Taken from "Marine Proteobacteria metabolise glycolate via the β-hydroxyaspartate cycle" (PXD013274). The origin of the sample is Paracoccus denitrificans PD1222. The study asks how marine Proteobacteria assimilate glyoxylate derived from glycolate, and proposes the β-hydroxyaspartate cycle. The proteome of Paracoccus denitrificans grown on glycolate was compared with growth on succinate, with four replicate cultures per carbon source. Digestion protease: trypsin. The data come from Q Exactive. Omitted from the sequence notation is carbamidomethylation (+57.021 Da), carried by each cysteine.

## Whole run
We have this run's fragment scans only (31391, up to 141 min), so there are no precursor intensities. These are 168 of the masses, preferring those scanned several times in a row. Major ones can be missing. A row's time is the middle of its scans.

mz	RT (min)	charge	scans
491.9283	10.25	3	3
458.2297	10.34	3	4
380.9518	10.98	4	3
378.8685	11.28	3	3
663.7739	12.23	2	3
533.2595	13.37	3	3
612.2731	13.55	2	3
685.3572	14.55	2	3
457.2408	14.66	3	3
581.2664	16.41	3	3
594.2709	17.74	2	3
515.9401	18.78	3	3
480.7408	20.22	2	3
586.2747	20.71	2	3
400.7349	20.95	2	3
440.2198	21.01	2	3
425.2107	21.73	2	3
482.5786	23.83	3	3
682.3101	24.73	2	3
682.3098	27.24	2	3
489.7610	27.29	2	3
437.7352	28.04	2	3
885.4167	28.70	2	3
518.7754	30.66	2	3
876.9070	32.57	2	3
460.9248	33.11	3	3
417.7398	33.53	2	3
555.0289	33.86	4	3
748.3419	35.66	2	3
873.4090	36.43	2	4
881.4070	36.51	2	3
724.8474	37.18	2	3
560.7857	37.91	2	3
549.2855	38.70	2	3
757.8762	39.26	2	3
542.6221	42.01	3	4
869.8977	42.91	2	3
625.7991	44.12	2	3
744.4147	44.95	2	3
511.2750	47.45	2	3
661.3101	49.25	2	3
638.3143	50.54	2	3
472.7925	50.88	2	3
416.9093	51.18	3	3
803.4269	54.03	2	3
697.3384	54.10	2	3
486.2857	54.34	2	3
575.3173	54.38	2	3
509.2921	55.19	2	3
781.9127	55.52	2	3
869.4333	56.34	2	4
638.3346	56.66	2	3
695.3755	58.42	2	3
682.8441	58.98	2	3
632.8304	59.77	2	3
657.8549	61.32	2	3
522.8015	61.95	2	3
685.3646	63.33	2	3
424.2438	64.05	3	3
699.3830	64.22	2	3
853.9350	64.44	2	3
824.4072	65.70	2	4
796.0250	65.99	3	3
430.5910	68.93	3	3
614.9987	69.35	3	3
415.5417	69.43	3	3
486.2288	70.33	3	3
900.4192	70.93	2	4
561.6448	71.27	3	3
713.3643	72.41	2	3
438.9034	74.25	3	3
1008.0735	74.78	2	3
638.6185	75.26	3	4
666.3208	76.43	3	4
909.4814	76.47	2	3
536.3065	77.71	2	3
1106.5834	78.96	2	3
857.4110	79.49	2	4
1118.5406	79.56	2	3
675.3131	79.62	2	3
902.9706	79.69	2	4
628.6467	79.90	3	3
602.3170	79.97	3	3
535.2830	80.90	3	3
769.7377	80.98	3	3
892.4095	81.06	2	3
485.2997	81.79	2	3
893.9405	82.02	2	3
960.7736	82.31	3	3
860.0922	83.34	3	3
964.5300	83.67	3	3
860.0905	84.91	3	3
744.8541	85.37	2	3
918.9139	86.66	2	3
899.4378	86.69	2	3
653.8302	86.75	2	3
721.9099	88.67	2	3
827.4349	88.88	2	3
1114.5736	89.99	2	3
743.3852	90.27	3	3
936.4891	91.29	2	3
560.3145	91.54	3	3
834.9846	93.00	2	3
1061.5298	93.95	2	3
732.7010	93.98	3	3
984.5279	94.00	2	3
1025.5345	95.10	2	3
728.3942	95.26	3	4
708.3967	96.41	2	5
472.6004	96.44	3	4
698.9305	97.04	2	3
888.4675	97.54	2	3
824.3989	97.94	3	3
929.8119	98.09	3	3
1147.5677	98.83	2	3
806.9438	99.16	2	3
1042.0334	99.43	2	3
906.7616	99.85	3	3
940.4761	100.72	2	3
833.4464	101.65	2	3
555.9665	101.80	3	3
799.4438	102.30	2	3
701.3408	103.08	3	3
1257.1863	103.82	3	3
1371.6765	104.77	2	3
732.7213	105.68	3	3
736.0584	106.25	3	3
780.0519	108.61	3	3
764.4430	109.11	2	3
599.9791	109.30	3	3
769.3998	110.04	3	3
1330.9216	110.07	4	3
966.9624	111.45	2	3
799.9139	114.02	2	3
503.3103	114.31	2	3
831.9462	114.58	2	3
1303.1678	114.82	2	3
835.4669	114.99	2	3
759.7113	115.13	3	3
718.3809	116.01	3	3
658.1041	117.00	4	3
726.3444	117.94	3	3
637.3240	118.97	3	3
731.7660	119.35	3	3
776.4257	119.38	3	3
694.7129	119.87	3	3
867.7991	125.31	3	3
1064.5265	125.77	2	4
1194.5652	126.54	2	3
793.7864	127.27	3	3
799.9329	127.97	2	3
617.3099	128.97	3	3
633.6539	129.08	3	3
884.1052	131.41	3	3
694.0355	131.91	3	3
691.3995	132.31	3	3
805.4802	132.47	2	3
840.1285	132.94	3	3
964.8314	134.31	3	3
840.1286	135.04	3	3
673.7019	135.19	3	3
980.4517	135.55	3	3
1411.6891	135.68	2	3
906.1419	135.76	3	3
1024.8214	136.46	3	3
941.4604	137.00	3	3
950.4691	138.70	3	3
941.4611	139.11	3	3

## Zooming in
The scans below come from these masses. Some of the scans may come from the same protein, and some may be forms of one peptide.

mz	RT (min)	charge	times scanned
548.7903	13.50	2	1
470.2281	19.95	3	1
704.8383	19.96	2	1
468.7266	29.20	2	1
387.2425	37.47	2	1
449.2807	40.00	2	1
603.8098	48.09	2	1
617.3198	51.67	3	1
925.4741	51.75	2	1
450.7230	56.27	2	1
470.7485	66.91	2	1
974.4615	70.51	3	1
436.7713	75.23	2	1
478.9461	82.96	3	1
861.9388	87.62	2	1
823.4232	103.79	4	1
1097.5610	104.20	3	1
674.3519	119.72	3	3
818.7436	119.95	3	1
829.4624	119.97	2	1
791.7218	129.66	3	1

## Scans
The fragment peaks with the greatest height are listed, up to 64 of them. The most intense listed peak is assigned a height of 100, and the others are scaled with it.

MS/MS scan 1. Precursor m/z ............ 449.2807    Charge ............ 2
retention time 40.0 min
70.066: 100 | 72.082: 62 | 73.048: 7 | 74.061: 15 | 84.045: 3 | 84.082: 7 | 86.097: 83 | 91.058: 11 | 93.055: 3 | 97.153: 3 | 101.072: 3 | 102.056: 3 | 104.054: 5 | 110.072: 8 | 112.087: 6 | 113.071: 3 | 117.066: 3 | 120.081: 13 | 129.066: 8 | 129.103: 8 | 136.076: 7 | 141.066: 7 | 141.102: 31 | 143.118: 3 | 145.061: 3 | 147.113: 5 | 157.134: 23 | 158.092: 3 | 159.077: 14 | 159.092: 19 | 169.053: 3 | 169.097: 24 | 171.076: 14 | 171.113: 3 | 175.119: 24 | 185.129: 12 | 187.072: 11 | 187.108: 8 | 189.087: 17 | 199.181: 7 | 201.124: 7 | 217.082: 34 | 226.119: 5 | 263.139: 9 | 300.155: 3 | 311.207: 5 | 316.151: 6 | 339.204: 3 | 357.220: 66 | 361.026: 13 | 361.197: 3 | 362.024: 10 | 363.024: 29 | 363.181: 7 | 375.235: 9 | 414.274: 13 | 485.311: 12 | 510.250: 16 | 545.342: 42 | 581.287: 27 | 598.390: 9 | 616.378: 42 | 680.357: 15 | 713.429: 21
Assigned peaks: 70.066 -> imm P, 86.097 -> imm L/I, 357.220 -> y7^2, 72.082 -> imm V, 616.378 -> y6, 545.342 -> y5, 141.102 -> AP-28 internal, 169.097 -> AP internal, 175.119 -> y1, 157.134 -> a2, 713.429 -> y7, 74.061 -> imm T, 185.129 -> b2, 375.235 -> y3, 129.066 -> AG internal, 201.124 -> TV internal, 112.087 -> imm R-17, 226.119 -> PAG internal, 158.092 -> y1-17, 339.204 -> PAGL internal, 143.118 -> GL-28 internal, 171.113 -> GL internal, 101.072 -> AG-28 internal
Sequence: LAPAGLTVR
Match probability: 0.99
Likely also present: TDVAFGMR (2+), giving 217.082 -> b2, 316.151 -> b3, 363.181 -> y3, 510.250 -> y4, 581.287 -> y5, 680.357 -> y6

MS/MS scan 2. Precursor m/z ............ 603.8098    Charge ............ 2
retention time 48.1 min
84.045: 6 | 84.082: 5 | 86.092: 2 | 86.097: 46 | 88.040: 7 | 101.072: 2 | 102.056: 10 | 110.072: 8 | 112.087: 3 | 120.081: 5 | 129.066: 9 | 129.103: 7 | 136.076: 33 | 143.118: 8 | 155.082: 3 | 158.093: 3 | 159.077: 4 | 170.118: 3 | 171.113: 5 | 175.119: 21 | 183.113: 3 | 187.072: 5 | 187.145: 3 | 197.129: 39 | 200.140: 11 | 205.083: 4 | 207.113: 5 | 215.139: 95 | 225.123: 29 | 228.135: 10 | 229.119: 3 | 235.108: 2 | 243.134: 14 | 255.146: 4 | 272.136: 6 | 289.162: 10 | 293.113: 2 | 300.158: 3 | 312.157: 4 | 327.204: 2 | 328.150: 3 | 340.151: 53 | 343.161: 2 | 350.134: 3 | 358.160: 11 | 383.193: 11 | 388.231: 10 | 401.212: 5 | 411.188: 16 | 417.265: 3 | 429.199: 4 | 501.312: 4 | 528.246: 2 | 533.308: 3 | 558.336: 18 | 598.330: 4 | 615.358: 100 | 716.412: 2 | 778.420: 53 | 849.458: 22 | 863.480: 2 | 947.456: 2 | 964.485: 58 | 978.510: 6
Assigned peaks: 615.358 -> y6, 215.139 -> a2, 964.485 -> y9, 340.151 -> b3-18, 778.420 -> y7, 86.097 -> imm L/I, 136.076 -> imm Y, 225.123 -> b2-18, 849.458 -> y8, 175.119 -> y1, 558.336 -> y5, 411.188 -> b4-18, 243.134 -> b2, 358.160 -> b3, 102.056 -> a1, 289.162 -> y2, 228.135 -> GGL internal, 388.231 -> y3, 143.118 -> GL-28 internal, 88.040 -> imm D, 272.136 -> y2-17, 84.045 -> imm E-18, 187.072 -> DA internal, 171.113 -> GL internal, 207.113 -> AY-28 internal, 429.199 -> b4, 159.077 -> DA-28 internal, 598.330 -> y6-17, 501.312 -> y4, 229.119 -> ID internal, 300.158 -> IDA internal, 112.087 -> imm R-17, 350.134 -> DAY internal, 158.093 -> y1-17, 947.456 -> y9-17, 327.204 -> LVN internal, 235.108 -> AY internal
Sequence: EIDAYGGLVNR
Match probability: 0.99

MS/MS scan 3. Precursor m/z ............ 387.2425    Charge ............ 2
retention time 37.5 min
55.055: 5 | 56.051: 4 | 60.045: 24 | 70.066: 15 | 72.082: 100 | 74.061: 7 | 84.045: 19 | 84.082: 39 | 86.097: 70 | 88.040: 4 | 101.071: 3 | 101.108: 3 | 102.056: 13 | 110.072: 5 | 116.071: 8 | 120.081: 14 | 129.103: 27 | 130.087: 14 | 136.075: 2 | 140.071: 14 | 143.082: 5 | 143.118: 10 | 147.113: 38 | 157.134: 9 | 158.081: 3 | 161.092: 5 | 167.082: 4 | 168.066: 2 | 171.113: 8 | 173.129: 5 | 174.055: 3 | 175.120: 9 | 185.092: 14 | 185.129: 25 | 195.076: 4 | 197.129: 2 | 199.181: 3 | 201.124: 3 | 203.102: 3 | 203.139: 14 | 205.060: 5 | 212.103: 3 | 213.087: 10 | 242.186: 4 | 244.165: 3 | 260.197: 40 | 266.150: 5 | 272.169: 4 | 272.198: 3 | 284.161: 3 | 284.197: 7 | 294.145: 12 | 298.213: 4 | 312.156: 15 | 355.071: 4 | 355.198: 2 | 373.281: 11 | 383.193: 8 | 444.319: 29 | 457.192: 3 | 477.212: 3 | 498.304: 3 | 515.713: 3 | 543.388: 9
Assigned peaks: 72.082 -> imm V, 86.097 -> imm L/I, 260.197 -> y2, 84.082 -> imm K-17, 147.113 -> y1, 444.319 -> y4, 129.103 -> y1-18, 185.129 -> AI internal, 84.045 -> imm E-18, 312.156 -> b3-18, 130.087 -> y1-17, 102.056 -> a1, 373.281 -> y3, 143.118 -> VA-28 internal, 213.087 -> b2-18, 543.388 -> y5, 157.134 -> AI-28 internal, 171.113 -> VA internal, 383.193 -> b4-18, 74.061 -> imm T, 284.197 -> VAI internal, 173.129 -> TV-28 internal, 298.213 -> AIL internal, 242.186 -> y2-18, 203.102 -> a2, 101.108 -> imm K, 272.198 -> y5^2, 201.124 -> TV internal
Sequence: ETVAILK
Match probability: 0.99

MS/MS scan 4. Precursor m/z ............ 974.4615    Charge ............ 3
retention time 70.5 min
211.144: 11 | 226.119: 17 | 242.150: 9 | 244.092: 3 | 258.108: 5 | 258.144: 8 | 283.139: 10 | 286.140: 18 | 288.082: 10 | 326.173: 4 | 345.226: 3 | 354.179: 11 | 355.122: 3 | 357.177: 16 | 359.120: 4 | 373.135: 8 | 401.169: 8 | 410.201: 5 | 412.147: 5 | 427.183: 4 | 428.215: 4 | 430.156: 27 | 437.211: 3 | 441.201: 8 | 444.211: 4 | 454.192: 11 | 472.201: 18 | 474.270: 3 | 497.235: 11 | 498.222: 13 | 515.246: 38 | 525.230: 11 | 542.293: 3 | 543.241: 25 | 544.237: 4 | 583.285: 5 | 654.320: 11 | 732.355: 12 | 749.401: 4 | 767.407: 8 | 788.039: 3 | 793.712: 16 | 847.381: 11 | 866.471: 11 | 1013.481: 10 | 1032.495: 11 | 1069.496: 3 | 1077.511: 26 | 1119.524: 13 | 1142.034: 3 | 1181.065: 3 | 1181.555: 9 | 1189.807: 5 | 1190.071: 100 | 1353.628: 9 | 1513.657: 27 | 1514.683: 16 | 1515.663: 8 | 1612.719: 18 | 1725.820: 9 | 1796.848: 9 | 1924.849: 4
Assigned peaks: 1190.071 -> y23^2, 515.246 -> a6, 430.156 -> b5, 1513.657 -> y13, 1077.511 -> y21^2, 543.241 -> b6, 286.140 -> DGL internal, 1612.719 -> y14, 226.119 -> PQ internal, 1119.524 -> y10, 732.355 -> y6, 525.230 -> b6-18, 354.179 -> PQGA internal, 211.144 -> LP internal, 847.381 -> y7, 1032.495 -> y9, 288.082 -> DDG internal, 1013.481 -> y19^2, 283.139 -> PQG internal, 1353.628 -> y12, 1725.820 -> y15, 1181.555 -> y23-17^2, 1796.848 -> y16, 373.135 -> b4, 401.169 -> DDGL internal, 258.108 -> b3, 412.147 -> b5-18, 359.120 -> ADDG internal, 1181.065 -> y23-18^2, 355.122 -> b4-18, 345.226 -> y3, 474.270 -> y4
Sequence: AADDGLPQGATGAALVCYASGKDEEEAVR
Match probability: 0.99

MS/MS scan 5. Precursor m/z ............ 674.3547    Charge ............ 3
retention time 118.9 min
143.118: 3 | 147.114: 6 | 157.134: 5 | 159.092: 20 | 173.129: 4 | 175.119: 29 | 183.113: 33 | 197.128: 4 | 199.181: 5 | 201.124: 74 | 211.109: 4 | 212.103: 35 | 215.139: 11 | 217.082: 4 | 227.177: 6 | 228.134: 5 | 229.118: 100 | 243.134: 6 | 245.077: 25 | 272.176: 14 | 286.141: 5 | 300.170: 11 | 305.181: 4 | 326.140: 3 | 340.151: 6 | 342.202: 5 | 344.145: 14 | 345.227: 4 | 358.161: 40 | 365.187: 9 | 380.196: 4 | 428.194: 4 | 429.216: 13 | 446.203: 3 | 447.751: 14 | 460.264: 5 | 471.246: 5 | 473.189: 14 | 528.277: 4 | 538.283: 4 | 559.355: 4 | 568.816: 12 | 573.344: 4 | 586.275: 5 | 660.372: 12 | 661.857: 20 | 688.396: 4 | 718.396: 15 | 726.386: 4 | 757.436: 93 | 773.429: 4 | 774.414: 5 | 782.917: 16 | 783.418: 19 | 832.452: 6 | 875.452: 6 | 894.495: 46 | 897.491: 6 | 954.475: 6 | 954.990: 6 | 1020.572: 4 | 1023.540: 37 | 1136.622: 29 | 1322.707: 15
Assigned peaks: 229.118 -> b2, 757.436 -> y6, 201.124 -> a2, 894.495 -> y7, 358.161 -> b3, 1023.540 -> y8, 1136.622 -> y9, 175.119 -> y1, 245.077 -> DE internal, 159.092 -> imm W, 661.857 -> y10^2, 783.418 -> y12^2 isotope, 782.917 -> y12^2, 1322.707 -> y10, 718.396 -> y11^2, 344.145 -> DEV internal, 447.751 -> y7^2, 272.176 -> LW-28 internal, 473.189 -> DEVE internal, 429.216 -> ELW internal, 568.816 -> y9^2, 215.139 -> EL-28 internal, 300.170 -> LW internal, 832.452 -> y13^2, 340.151 -> b3-18, 243.134 -> EL internal, 460.264 -> y3, 471.246 -> EVEL internal, 586.275 -> b5, 342.202 -> VEL internal, 211.109 -> b2-18, 217.082 -> DE-28 internal, 380.196 -> LEH internal
Sequence: LDEVELWLEHPSLWVR
Match probability: 0.99

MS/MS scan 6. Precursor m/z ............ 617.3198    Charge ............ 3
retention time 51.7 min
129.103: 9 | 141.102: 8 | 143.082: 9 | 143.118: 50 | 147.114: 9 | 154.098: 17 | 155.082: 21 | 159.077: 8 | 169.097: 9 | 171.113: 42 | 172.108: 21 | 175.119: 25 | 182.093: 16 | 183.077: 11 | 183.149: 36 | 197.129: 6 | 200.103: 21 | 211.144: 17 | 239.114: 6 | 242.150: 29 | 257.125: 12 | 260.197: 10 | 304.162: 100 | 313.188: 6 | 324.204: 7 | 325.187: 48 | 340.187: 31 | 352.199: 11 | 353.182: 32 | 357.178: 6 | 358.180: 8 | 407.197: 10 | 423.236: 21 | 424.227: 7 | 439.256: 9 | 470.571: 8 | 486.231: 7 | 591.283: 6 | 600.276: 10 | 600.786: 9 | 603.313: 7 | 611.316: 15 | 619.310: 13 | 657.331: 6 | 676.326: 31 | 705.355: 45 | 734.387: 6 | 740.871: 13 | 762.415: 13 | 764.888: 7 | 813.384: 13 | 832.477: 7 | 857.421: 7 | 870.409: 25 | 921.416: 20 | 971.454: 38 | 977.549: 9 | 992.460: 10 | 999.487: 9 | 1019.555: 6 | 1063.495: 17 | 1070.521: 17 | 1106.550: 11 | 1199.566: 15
Assigned peaks: 304.162 -> y2, 705.355 -> y13^2, 971.454 -> y9, 183.149 -> PI-28 internal, 353.182 -> b4-17, 340.187 -> PIE internal, 676.326 -> y6, 870.409 -> y8, 175.119 -> y1, 200.103 -> b2, 423.236 -> b5-18, 172.108 -> a2, 211.144 -> PI internal, 1070.521 -> y10, 182.093 -> b2-18, 611.316 -> p-18^3, 1199.566 -> y11, 762.415 -> b8-18, 813.384 -> y7, 619.310 -> y5, 740.871 -> y14^2, 257.125 -> b3, 183.077 -> b2-17, 352.199 -> b4-18, 407.197 -> y7^2, 169.097 -> AP internal, 439.256 -> PIEV internal, 159.077 -> TG internal, 141.102 -> AP-28 internal, 486.231 -> y9^2, 764.888 -> b16-18^2, 591.283 -> y11-18^2, 239.114 -> b3-18, 1019.555 -> b11-18
Sequence: QAGLAPIEVTGHGSIDER
Match probability: 0.99
Likely also present: AVAAGM(+15.99)NPMDLK (2+), giving 147.114 -> y1, 171.113 -> b2, 242.150 -> b3, 260.197 -> y2, 313.188 -> b4, 603.313 -> y5, 921.416 -> y8, 992.460 -> y9, 1063.495 -> y10

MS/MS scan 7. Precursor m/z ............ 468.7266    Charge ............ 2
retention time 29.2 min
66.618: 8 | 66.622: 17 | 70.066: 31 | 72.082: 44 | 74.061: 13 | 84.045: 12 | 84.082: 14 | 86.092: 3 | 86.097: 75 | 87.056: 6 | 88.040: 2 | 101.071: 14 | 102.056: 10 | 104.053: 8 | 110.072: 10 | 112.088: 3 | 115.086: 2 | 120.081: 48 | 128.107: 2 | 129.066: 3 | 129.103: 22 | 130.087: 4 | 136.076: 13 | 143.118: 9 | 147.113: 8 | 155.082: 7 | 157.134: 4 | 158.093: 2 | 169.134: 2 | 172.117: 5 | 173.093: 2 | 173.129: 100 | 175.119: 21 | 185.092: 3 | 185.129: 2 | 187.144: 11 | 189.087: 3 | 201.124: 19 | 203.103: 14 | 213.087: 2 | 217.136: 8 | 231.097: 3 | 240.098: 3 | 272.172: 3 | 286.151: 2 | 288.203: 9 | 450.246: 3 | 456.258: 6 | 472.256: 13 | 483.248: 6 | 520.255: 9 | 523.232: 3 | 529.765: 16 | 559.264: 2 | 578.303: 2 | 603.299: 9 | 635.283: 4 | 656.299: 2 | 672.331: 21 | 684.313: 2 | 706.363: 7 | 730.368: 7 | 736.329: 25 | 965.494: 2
Assigned peaks: 173.129 -> a2, 86.097 -> imm L/I, 70.066 -> imm P, 736.329 -> y6, 175.119 -> y1, 672.331 -> y6-64, 201.124 -> b2, 74.061 -> imm T, 520.255 -> y4, 104.053 -> imm M, 456.258 -> y4-64, 635.283 -> y5, 272.172 -> y2, 112.088 -> imm R-17, 88.040 -> imm D, 158.093 -> y1-17
Sequence: SITDM(+15.99)TPR
Match probability: 0.99

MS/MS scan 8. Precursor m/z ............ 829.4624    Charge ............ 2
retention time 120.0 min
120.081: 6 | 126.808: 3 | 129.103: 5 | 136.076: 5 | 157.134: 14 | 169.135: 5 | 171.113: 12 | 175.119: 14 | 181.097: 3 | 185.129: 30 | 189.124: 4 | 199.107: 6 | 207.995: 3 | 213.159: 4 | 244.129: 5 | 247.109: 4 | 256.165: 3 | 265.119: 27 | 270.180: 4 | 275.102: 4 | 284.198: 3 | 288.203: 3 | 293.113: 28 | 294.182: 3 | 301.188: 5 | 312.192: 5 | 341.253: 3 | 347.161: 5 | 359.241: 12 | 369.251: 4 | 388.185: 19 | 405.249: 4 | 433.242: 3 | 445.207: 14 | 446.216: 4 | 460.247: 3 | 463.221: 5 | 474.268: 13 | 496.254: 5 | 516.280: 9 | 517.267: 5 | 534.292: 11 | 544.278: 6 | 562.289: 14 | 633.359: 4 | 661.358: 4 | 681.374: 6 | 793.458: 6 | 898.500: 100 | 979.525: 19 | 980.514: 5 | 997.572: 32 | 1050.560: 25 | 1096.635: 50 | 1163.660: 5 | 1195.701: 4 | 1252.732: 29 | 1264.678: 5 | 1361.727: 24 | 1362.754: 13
Assigned peaks: 898.500 -> y8, 1096.635 -> y10, 997.572 -> y9, 185.129 -> LA internal, 1252.732 -> y12, 293.113 -> b2, 265.119 -> a2, 388.185 -> b3-18, 175.119 -> y1, 562.289 -> b5, 157.134 -> LA-28 internal, 445.207 -> b4-18, 474.268 -> y4, 359.241 -> y3, 171.113 -> LG internal, 534.292 -> a5, 544.278 -> b5-18, 463.221 -> b4, 136.076 -> imm Y, 213.159 -> VI internal, 1195.701 -> y11, 275.102 -> b2-18, 633.359 -> a6, 369.251 -> LGVV internal, 661.358 -> b6, 270.180 -> LGV internal, 256.165 -> GVV internal
Sequence: EYLGVVVPVIDDLAR
Match probability: 0.99

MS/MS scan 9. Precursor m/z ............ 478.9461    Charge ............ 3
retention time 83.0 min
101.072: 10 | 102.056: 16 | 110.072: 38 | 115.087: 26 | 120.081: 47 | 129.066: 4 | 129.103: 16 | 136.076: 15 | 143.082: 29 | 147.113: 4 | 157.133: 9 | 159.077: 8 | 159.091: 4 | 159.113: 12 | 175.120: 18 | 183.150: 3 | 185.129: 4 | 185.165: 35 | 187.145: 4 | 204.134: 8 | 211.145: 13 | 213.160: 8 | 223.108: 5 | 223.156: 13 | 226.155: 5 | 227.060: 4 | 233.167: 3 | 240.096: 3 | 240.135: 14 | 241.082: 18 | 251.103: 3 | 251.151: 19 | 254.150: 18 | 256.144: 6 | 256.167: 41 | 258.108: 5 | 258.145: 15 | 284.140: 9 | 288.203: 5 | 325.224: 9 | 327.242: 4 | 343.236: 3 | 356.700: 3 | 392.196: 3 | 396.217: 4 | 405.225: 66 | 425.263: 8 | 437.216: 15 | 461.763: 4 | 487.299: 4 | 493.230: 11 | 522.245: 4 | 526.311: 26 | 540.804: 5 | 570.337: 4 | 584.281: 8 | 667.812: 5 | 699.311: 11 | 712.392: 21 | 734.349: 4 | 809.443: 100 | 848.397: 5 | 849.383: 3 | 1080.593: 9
Assigned peaks: 809.443 -> y6, 405.225 -> y6^2, 256.167 -> b3, 110.072 -> imm H, 185.165 -> LV-28 internal, 143.082 -> b2, 115.087 -> a2, 526.311 -> y4, 712.392 -> y5, 251.151 -> HI internal, 175.120 -> y1, 258.145 -> VGT internal, 240.135 -> VGT-18 internal, 211.145 -> LP internal, 223.156 -> HI-28 internal, 157.133 -> AL-28 internal, 284.140 -> PW internal, 1080.593 -> y9, 213.160 -> LV internal, 159.077 -> GT internal, 425.263 -> y3, 256.144 -> PW-28 internal, 540.804 -> y9^2, 288.203 -> y2, 461.763 -> y7^2, 185.129 -> AL internal, 396.217 -> y6-18^2, 522.245 -> PWTH internal, 159.091 -> imm W, 183.150 -> LP-28 internal, 356.700 -> y5^2
Sequence: AALVGTLPWTHIR
Match probability: 0.99

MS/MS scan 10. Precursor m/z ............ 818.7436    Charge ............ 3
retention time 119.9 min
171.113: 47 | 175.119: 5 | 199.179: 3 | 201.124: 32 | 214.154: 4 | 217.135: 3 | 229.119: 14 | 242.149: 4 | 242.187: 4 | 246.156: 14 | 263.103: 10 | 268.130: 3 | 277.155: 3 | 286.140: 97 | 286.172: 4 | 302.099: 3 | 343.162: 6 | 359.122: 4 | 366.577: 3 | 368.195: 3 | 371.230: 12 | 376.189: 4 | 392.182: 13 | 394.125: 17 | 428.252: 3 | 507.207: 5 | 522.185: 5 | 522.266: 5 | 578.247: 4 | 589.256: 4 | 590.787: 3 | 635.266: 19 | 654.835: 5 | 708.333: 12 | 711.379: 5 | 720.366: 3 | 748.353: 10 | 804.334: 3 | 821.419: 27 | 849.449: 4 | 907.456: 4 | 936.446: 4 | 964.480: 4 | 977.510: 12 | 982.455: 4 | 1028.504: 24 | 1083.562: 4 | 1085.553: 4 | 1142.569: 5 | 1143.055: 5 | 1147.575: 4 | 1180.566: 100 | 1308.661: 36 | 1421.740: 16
Assigned peaks: 1180.566 -> y10, 286.140 -> b3, 171.113 -> b2, 1308.661 -> y11, 201.124 -> LD-28 internal, 821.419 -> y7, 1028.504 -> y18^2, 394.125 -> DDY internal, 1421.740 -> y12, 246.156 -> y2, 229.119 -> LD internal, 392.182 -> DYL internal, 708.333 -> y6, 263.103 -> FD internal, 507.207 -> DDYL internal, 522.266 -> y4, 654.835 -> y11^2, 1142.569 -> y20^2, 175.119 -> y1, 711.379 -> y12^2, 849.449 -> y14^2, 242.149 -> LGA internal, 376.189 -> FDI internal, 242.187 -> IK internal, 964.480 -> y16^2, 936.446 -> y8, 359.122 -> GADD internal, 277.155 -> YL internal, 590.787 -> y10^2, 302.099 -> ADD internal, 268.130 -> b3-18
Sequence: GLDLGADDYLIKPFDIGEFEAR
Match probability: 0.99

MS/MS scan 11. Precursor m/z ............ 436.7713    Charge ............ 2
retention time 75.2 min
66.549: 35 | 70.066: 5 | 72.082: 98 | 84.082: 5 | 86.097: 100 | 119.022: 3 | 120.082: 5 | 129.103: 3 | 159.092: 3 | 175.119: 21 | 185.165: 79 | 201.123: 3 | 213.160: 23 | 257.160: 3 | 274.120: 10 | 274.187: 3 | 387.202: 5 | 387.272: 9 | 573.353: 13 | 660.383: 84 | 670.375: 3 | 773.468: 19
Assigned peaks: 86.097 -> imm L/I, 72.082 -> imm V, 660.383 -> y5, 185.165 -> a2, 213.160 -> b2, 175.119 -> y1, 773.468 -> y6, 573.353 -> y4, 274.120 -> SW internal, 387.272 -> y3, 387.202 -> LSW internal, 257.160 -> y2-17, 159.092 -> imm W, 274.187 -> y2, 201.123 -> LS internal
Sequence: VLSWLVR
Match probability: 0.99

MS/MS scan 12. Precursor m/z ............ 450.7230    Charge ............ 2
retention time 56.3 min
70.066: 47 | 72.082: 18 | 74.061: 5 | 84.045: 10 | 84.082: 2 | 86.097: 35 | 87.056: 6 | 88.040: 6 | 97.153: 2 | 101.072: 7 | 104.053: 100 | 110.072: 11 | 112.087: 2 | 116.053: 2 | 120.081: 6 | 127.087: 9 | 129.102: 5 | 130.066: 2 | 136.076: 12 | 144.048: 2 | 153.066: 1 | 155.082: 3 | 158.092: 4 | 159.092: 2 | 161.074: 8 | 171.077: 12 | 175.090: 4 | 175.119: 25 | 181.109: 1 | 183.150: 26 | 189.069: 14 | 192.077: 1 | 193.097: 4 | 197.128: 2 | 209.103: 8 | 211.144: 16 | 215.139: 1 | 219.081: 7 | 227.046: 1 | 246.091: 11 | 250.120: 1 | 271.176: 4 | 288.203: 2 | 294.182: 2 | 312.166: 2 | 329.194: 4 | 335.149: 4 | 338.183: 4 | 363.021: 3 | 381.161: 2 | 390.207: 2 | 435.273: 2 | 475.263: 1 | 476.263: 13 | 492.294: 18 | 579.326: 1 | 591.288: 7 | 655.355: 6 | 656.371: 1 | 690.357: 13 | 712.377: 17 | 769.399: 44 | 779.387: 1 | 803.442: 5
Assigned peaks: 104.053 -> imm M, 769.399 -> y7, 86.097 -> imm L/I, 175.119 -> y1, 492.294 -> y4, 712.377 -> y6, 189.069 -> b2, 136.076 -> imm Y, 246.091 -> b3, 161.074 -> a2, 120.081 -> imm F, 655.355 -> y5, 158.092 -> y1-17, 271.176 -> y2-17, 288.203 -> y2, 435.273 -> y3, 112.087 -> imm R-17, 475.263 -> y4-17
Sequence: MGGYGFLR
Match probability: 0.99

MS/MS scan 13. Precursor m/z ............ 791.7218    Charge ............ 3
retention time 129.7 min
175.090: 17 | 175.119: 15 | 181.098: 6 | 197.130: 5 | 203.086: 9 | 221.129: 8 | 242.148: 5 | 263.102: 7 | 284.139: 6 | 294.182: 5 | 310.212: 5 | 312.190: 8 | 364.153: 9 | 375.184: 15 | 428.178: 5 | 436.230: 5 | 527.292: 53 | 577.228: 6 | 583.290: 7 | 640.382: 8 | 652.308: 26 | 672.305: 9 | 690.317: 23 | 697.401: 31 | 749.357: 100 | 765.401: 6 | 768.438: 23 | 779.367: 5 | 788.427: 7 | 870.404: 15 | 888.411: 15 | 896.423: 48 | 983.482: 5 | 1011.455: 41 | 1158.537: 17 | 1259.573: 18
Assigned peaks: 749.357 -> y6, 896.423 -> y7, 1011.455 -> y8, 652.308 -> y5, 690.317 -> b7, 1259.573 -> y10, 1158.537 -> y9, 175.090 -> a2, 870.404 -> b9-18, 375.184 -> y6^2, 175.119 -> y1, 888.411 -> b9, 672.305 -> b7-18, 203.086 -> b2, 364.153 -> TFD internal, 312.190 -> IPT internal, 263.102 -> FD internal, 577.228 -> b6, 983.482 -> b10-18, 436.230 -> y3, 294.182 -> IPT-18 internal, 428.178 -> PSEN internal
Sequence: MAGTTDIPTLLTFDFPSENFR
Match probability: 0.99

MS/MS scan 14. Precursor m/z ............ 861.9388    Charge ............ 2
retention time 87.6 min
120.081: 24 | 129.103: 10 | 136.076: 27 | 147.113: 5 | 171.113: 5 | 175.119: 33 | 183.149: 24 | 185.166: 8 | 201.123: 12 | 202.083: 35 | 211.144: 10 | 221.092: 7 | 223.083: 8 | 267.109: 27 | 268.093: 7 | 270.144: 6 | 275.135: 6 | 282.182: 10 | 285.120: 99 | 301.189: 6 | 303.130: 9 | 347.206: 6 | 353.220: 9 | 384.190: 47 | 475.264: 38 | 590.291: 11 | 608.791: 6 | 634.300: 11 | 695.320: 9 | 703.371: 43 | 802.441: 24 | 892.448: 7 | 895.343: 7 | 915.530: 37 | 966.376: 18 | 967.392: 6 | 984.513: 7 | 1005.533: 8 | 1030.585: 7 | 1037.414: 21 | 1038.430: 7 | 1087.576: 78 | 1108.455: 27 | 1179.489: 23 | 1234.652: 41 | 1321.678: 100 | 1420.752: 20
Assigned peaks: 1321.678 -> y12, 285.120 -> b3-18, 1087.576 -> y10, 384.190 -> b4-18, 703.371 -> y6, 1234.652 -> y11, 475.264 -> y4, 915.530 -> y8, 202.083 -> b2, 175.119 -> y1, 802.441 -> y7, 120.081 -> imm F, 1420.752 -> y13, 201.123 -> TV internal, 590.291 -> y5, 303.130 -> b3, 347.206 -> y3, 275.135 -> a3
Sequence: NSTVSFGDLVLDQTAR
Match probability: 0.99

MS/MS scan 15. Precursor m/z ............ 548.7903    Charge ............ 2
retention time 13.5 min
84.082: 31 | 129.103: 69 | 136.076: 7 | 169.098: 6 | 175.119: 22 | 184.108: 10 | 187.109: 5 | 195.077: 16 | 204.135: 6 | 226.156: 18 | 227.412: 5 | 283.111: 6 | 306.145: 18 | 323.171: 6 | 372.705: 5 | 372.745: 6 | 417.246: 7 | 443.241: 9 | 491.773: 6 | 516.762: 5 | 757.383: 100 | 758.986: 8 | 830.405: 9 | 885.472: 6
Assigned peaks: 757.383 -> y6, 84.082 -> imm K-17, 175.119 -> y1, 226.156 -> PK internal, 195.077 -> b2-17, 184.108 -> a2, 443.241 -> y7^2, 417.246 -> y3, 885.472 -> y7, 323.171 -> b3-17, 491.773 -> y8^2
Sequence: NPKPQDLER
Match probability: 0.99

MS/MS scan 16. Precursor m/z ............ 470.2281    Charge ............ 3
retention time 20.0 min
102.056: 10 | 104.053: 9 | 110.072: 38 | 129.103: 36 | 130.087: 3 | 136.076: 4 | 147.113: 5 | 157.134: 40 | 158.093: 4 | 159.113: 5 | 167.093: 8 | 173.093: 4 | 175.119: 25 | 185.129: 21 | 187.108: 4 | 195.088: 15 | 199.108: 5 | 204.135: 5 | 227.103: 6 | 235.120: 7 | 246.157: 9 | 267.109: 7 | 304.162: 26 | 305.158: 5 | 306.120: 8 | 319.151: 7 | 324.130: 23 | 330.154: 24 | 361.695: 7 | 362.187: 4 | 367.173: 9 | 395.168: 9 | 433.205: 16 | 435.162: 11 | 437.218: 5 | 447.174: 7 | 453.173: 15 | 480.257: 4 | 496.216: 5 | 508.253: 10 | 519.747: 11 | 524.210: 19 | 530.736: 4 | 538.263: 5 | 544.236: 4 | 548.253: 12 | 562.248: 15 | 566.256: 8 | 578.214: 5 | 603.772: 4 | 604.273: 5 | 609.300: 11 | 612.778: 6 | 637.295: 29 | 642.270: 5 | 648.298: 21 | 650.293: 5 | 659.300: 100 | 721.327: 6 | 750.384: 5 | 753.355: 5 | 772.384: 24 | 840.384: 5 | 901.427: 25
Assigned peaks: 659.300 -> y5, 157.134 -> a2, 110.072 -> imm H, 637.295 -> b6, 304.162 -> y2, 901.427 -> y7, 175.119 -> y1, 772.384 -> y6, 330.154 -> y5^2, 324.130 -> EGH internal, 648.298 -> y11^2, 185.129 -> b2, 433.205 -> y3, 453.173 -> EGHE internal, 562.248 -> y4, 195.088 -> GH internal, 548.253 -> y9^2, 519.747 -> y8^2, 609.300 -> a6, 102.056 -> imm E, 508.253 -> b5, 395.168 -> AEGH internal, 167.093 -> GH-28 internal, 306.120 -> EGH-18 internal, 267.109 -> HE internal, 319.151 -> b6^2, 227.103 -> PE internal, 612.778 -> y10^2, 750.384 -> b7, 642.270 -> y5-17, 199.108 -> PE-28 internal, 604.273 -> y10-18^2 isotope, 437.218 -> GHEI internal, 603.772 -> y10-18^2, 544.236 -> y4-18, 480.257 -> a5, 158.093 -> y1-17
Sequence: LAEGHEIPEEER
Match probability: 0.99

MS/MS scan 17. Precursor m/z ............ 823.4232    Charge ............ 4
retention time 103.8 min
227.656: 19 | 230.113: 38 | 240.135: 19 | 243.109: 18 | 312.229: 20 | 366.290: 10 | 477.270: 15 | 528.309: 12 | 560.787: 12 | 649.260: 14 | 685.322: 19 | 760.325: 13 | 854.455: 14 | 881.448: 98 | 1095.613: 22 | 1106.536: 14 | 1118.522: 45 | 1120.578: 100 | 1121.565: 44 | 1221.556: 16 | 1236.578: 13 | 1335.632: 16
Assigned peaks: 1120.578 -> y12, 881.448 -> y9, 1095.613 -> b12, 685.322 -> y7, 240.135 -> PAA internal, 243.109 -> y2, 854.455 -> b9, 528.309 -> b5, 560.787 -> y12^2
Sequence: LVTDVTGPAVAALVQDYNQSQPAAPVATAQASH
Match probability: 0.60

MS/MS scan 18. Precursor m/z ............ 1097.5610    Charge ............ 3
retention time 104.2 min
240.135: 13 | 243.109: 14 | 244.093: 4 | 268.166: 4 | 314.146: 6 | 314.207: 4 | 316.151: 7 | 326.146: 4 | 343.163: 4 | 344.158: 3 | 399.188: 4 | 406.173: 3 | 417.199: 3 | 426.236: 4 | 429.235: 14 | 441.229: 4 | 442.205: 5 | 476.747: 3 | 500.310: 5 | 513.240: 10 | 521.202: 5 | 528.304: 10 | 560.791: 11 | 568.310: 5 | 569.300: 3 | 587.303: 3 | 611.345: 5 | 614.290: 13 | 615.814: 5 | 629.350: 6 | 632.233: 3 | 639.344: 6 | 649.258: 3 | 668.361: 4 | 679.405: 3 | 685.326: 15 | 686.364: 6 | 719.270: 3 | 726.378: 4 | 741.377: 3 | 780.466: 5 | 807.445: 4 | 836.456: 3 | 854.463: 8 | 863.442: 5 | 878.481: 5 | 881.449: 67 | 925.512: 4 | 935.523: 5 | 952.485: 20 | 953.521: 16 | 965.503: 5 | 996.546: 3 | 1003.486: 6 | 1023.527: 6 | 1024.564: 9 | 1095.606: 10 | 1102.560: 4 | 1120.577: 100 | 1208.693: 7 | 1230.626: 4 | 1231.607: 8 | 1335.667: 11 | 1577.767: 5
Assigned peaks: 1120.577 -> y12, 881.449 -> y9, 952.485 -> y10, 685.326 -> y7, 429.235 -> b4, 243.109 -> y2, 240.135 -> PAA internal, 614.290 -> y6, 1335.667 -> y14, 560.791 -> y12^2, 513.240 -> y5, 1095.606 -> b12, 528.304 -> b5, 1024.564 -> b11, 1231.607 -> y13-17, 854.463 -> b9, 316.151 -> VTD internal, 1208.693 -> b13, 314.146 -> y3, 1023.527 -> y11, 629.350 -> b6, 568.310 -> PVATAQ internal, 500.310 -> a5, 442.205 -> y4, 935.523 -> b10-18, 611.345 -> b6-18, 521.202 -> QDYN internal, 1577.767 -> y16, 863.442 -> y9-18, 615.814 -> y13-18^2, 441.229 -> y9^2, 314.207 -> b3, 1102.560 -> y12-18, 668.361 -> b7-18, 343.163 -> VQD internal, 268.166 -> PAV internal, 326.146 -> QSQ-18 internal, 1230.626 -> y13-18, 244.093 -> QD internal, 417.199 -> TDVT internal, 836.456 -> b9-18, 344.158 -> QSQ internal, 476.747 -> y10^2, 406.173 -> YNQ internal
Sequence: LVTDVTGPAVAALVQDYNQSQPAAPVATAQASH
Match probability: 0.99

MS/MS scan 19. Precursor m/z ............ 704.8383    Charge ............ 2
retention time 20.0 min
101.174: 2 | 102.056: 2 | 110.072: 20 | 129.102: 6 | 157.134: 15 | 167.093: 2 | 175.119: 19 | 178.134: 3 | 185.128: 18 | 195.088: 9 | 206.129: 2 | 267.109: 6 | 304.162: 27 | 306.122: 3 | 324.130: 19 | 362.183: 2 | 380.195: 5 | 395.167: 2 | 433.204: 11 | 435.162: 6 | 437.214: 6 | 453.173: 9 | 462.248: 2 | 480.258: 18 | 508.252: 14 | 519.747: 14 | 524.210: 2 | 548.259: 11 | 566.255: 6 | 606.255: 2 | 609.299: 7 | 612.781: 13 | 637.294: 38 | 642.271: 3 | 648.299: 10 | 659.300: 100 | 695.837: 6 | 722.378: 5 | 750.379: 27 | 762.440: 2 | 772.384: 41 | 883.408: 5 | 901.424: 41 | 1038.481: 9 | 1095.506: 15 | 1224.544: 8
The same neutral mass as scan 16, in a different charge state and at about the same time. Shared peaks include that scan's y3, y5, y6, y7, y8^2, y9^2, y10^2 and y11^2.
Assigned peaks: 659.300 -> y5, 901.424 -> y7, 772.384 -> y6, 637.294 -> b6, 304.162 -> y2, 750.379 -> b7, 110.072 -> imm H, 175.119 -> y1, 324.130 -> EGH internal, 185.128 -> b2, 480.258 -> a5, 157.134 -> a2, 1095.506 -> y9, 508.252 -> b5, 519.747 -> y8^2, 612.781 -> y10^2, 548.259 -> y9^2, 433.204 -> y3, 648.299 -> y11^2, 1038.481 -> y8, 453.173 -> EGHE internal, 195.088 -> GH internal, 1224.544 -> y10, 609.299 -> a6, 267.109 -> HE internal, 437.214 -> GHEI internal, 695.837 -> p-18^2, 380.195 -> HEI internal, 306.122 -> EGH-18 internal, 642.271 -> y5-17, 167.093 -> GH-28 internal, 102.056 -> imm E, 362.183 -> HEI-18 internal, 395.167 -> AEGH internal
Sequence: LAEGHEIPEEER
Match probability: 0.99

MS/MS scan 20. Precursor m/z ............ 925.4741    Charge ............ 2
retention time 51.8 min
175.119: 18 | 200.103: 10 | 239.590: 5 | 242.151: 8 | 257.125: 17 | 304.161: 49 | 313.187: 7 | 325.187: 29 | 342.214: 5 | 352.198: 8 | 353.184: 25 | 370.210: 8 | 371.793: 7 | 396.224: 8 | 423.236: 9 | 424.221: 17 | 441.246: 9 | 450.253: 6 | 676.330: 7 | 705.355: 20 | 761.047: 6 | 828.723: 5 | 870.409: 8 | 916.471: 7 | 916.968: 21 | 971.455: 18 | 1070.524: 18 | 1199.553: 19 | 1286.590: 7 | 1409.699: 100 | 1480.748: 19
The same neutral mass as scan 6, in a different charge state and at about the same time. The peaks in common include that scan's b3, y1, y2, y6, y8, y9, y10 and y13^2.
Assigned peaks: 1409.699 -> y13, 304.161 -> y2, 353.184 -> b4-17, 916.968 -> p-17^2, 705.355 -> y13^2, 1480.748 -> y14, 971.455 -> y9, 175.119 -> y1, 1070.524 -> y10, 257.125 -> b3, 424.221 -> b5-17, 200.103 -> b2, 441.246 -> b5, 423.236 -> b5-18, 352.198 -> b4-18, 870.409 -> y8, 242.151 -> AGL internal, 370.210 -> b4, 916.471 -> p-18^2, 313.187 -> AGLA internal, 676.330 -> y6, 342.214 -> a4
Sequence: QAGLAPIEVTGHGSIDER
Match probability: 0.99

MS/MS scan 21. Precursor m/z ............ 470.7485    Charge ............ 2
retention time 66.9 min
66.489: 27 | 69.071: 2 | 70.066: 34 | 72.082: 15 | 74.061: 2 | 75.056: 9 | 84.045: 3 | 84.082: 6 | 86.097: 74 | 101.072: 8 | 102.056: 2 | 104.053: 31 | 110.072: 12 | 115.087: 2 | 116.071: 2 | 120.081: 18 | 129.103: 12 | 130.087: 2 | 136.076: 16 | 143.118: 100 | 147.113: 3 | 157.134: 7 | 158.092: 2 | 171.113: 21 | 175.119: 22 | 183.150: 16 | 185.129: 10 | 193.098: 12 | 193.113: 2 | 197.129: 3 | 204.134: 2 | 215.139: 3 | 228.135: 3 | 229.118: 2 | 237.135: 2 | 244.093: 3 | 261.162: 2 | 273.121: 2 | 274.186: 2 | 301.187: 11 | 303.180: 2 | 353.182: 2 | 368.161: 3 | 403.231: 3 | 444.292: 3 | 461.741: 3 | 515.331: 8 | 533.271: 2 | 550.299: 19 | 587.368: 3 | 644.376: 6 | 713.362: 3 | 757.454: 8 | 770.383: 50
Assigned peaks: 143.118 -> a2, 86.097 -> imm L/I, 770.383 -> y6, 175.119 -> y1, 171.113 -> b2, 550.299 -> y4, 120.081 -> imm F, 136.076 -> imm Y, 228.135 -> b3, 713.362 -> y5, 461.741 -> p-18^2, 368.161 -> GYF internal, 403.231 -> y3, 261.162 -> FL internal, 533.271 -> y4-17, 273.121 -> y2-17, 229.118 -> LD internal, 158.092 -> y1-17
Sequence: GIGYFLDR
Match probability: 0.99

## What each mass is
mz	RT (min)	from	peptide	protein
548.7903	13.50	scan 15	NPKPQDLER	DNA alkylation repair protein (A1B4A4)
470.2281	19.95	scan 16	LAEGHEIPEEER	Type II secretory pathway, component PulF (A1B504)
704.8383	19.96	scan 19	LAEGHEIPEEER	Type II secretory pathway, component PulF (A1B504)
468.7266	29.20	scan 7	SITDM(+15.99)TPR	nqo13
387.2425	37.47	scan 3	ETVAILK	Type II secretory pathway, component PulF (A1B504)
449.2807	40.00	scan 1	LAPAGLTVR	Two component transcriptional regulator, winged helix family (A1AYT0)
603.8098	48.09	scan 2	EIDAYGGLVNR	nqo13
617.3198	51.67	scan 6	QAGLAPIEVTGHGSIDER	Type II secretory pathway, component PulF (A1B504)
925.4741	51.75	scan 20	QAGLAPIEVTGHGSIDER	Type II secretory pathway, component PulF (A1B504)
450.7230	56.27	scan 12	MGGYGFLR	nqo13
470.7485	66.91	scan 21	GIGYFLDR	Two component transcriptional regulator, winged helix family (A1AYT0)
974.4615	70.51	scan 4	AADDGLPQGATGAALVCYASGKDEEEAVR	Type II secretory pathway, component PulF (A1B504)
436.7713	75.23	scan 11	VLSWLVR	DNA alkylation repair protein (A1B4A4)
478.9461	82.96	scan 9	AALVGTLPWTHIR	DNA alkylation repair protein (A1B4A4)
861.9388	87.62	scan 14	NSTVSFGDLVLDQTAR	Two component transcriptional regulator, winged helix family (A1AYT0)
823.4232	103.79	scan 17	LVTDVTGPAVAALVQDYNQSQPAAPVATAQASH (uncertain)	nqo13, if the peptide is right
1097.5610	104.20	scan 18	LVTDVTGPAVAALVQDYNQSQPAAPVATAQASH	nqo13
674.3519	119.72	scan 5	LDEVELWLEHPSLWVR	DNA alkylation repair protein (A1B4A4)
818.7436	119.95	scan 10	GLDLGADDYLIKPFDIGEFEAR	Two component transcriptional regulator, winged helix family (A1AYT0)
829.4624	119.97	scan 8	EYLGVVVPVIDDLAR	DNA alkylation repair protein (A1B4A4)
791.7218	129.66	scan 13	MAGTTDIPTLLTFDFPSENFR	nqo13

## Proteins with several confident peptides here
- Scans 1, 10, 14 and 21: 4 peptides of Two component transcriptional regulator, winged helix family (Pden_0310, A1AYT0). These scans cover residues 90-111, 124-139, 201-209 and 213-220 of its 223 residues.
- Scans 2, 7, 12, 13 and 18: 5 peptides of NADH-quinone oxidoreductase chain 13 (nqo13, P29925). These scans cover residues 187-207, 264-271, 368-378, 453-460 and 481-513 of its 513 residues. Scan 17 may belong here too.
- Scans 3, 4, 6, 16, 19 and 20: 4 peptides of Type II secretory pathway, component PulF (Pden_2511, A1B504). These scans cover residues 14-79 of its 105 residues.
- Scans 5, 8, 9, 11 and 15: 5 peptides of DNA alkylation repair protein (Pden_2256, A1B4A4). These scans cover residues 28-42, 122-137, 139-160 and 164-170 of its 234 residues.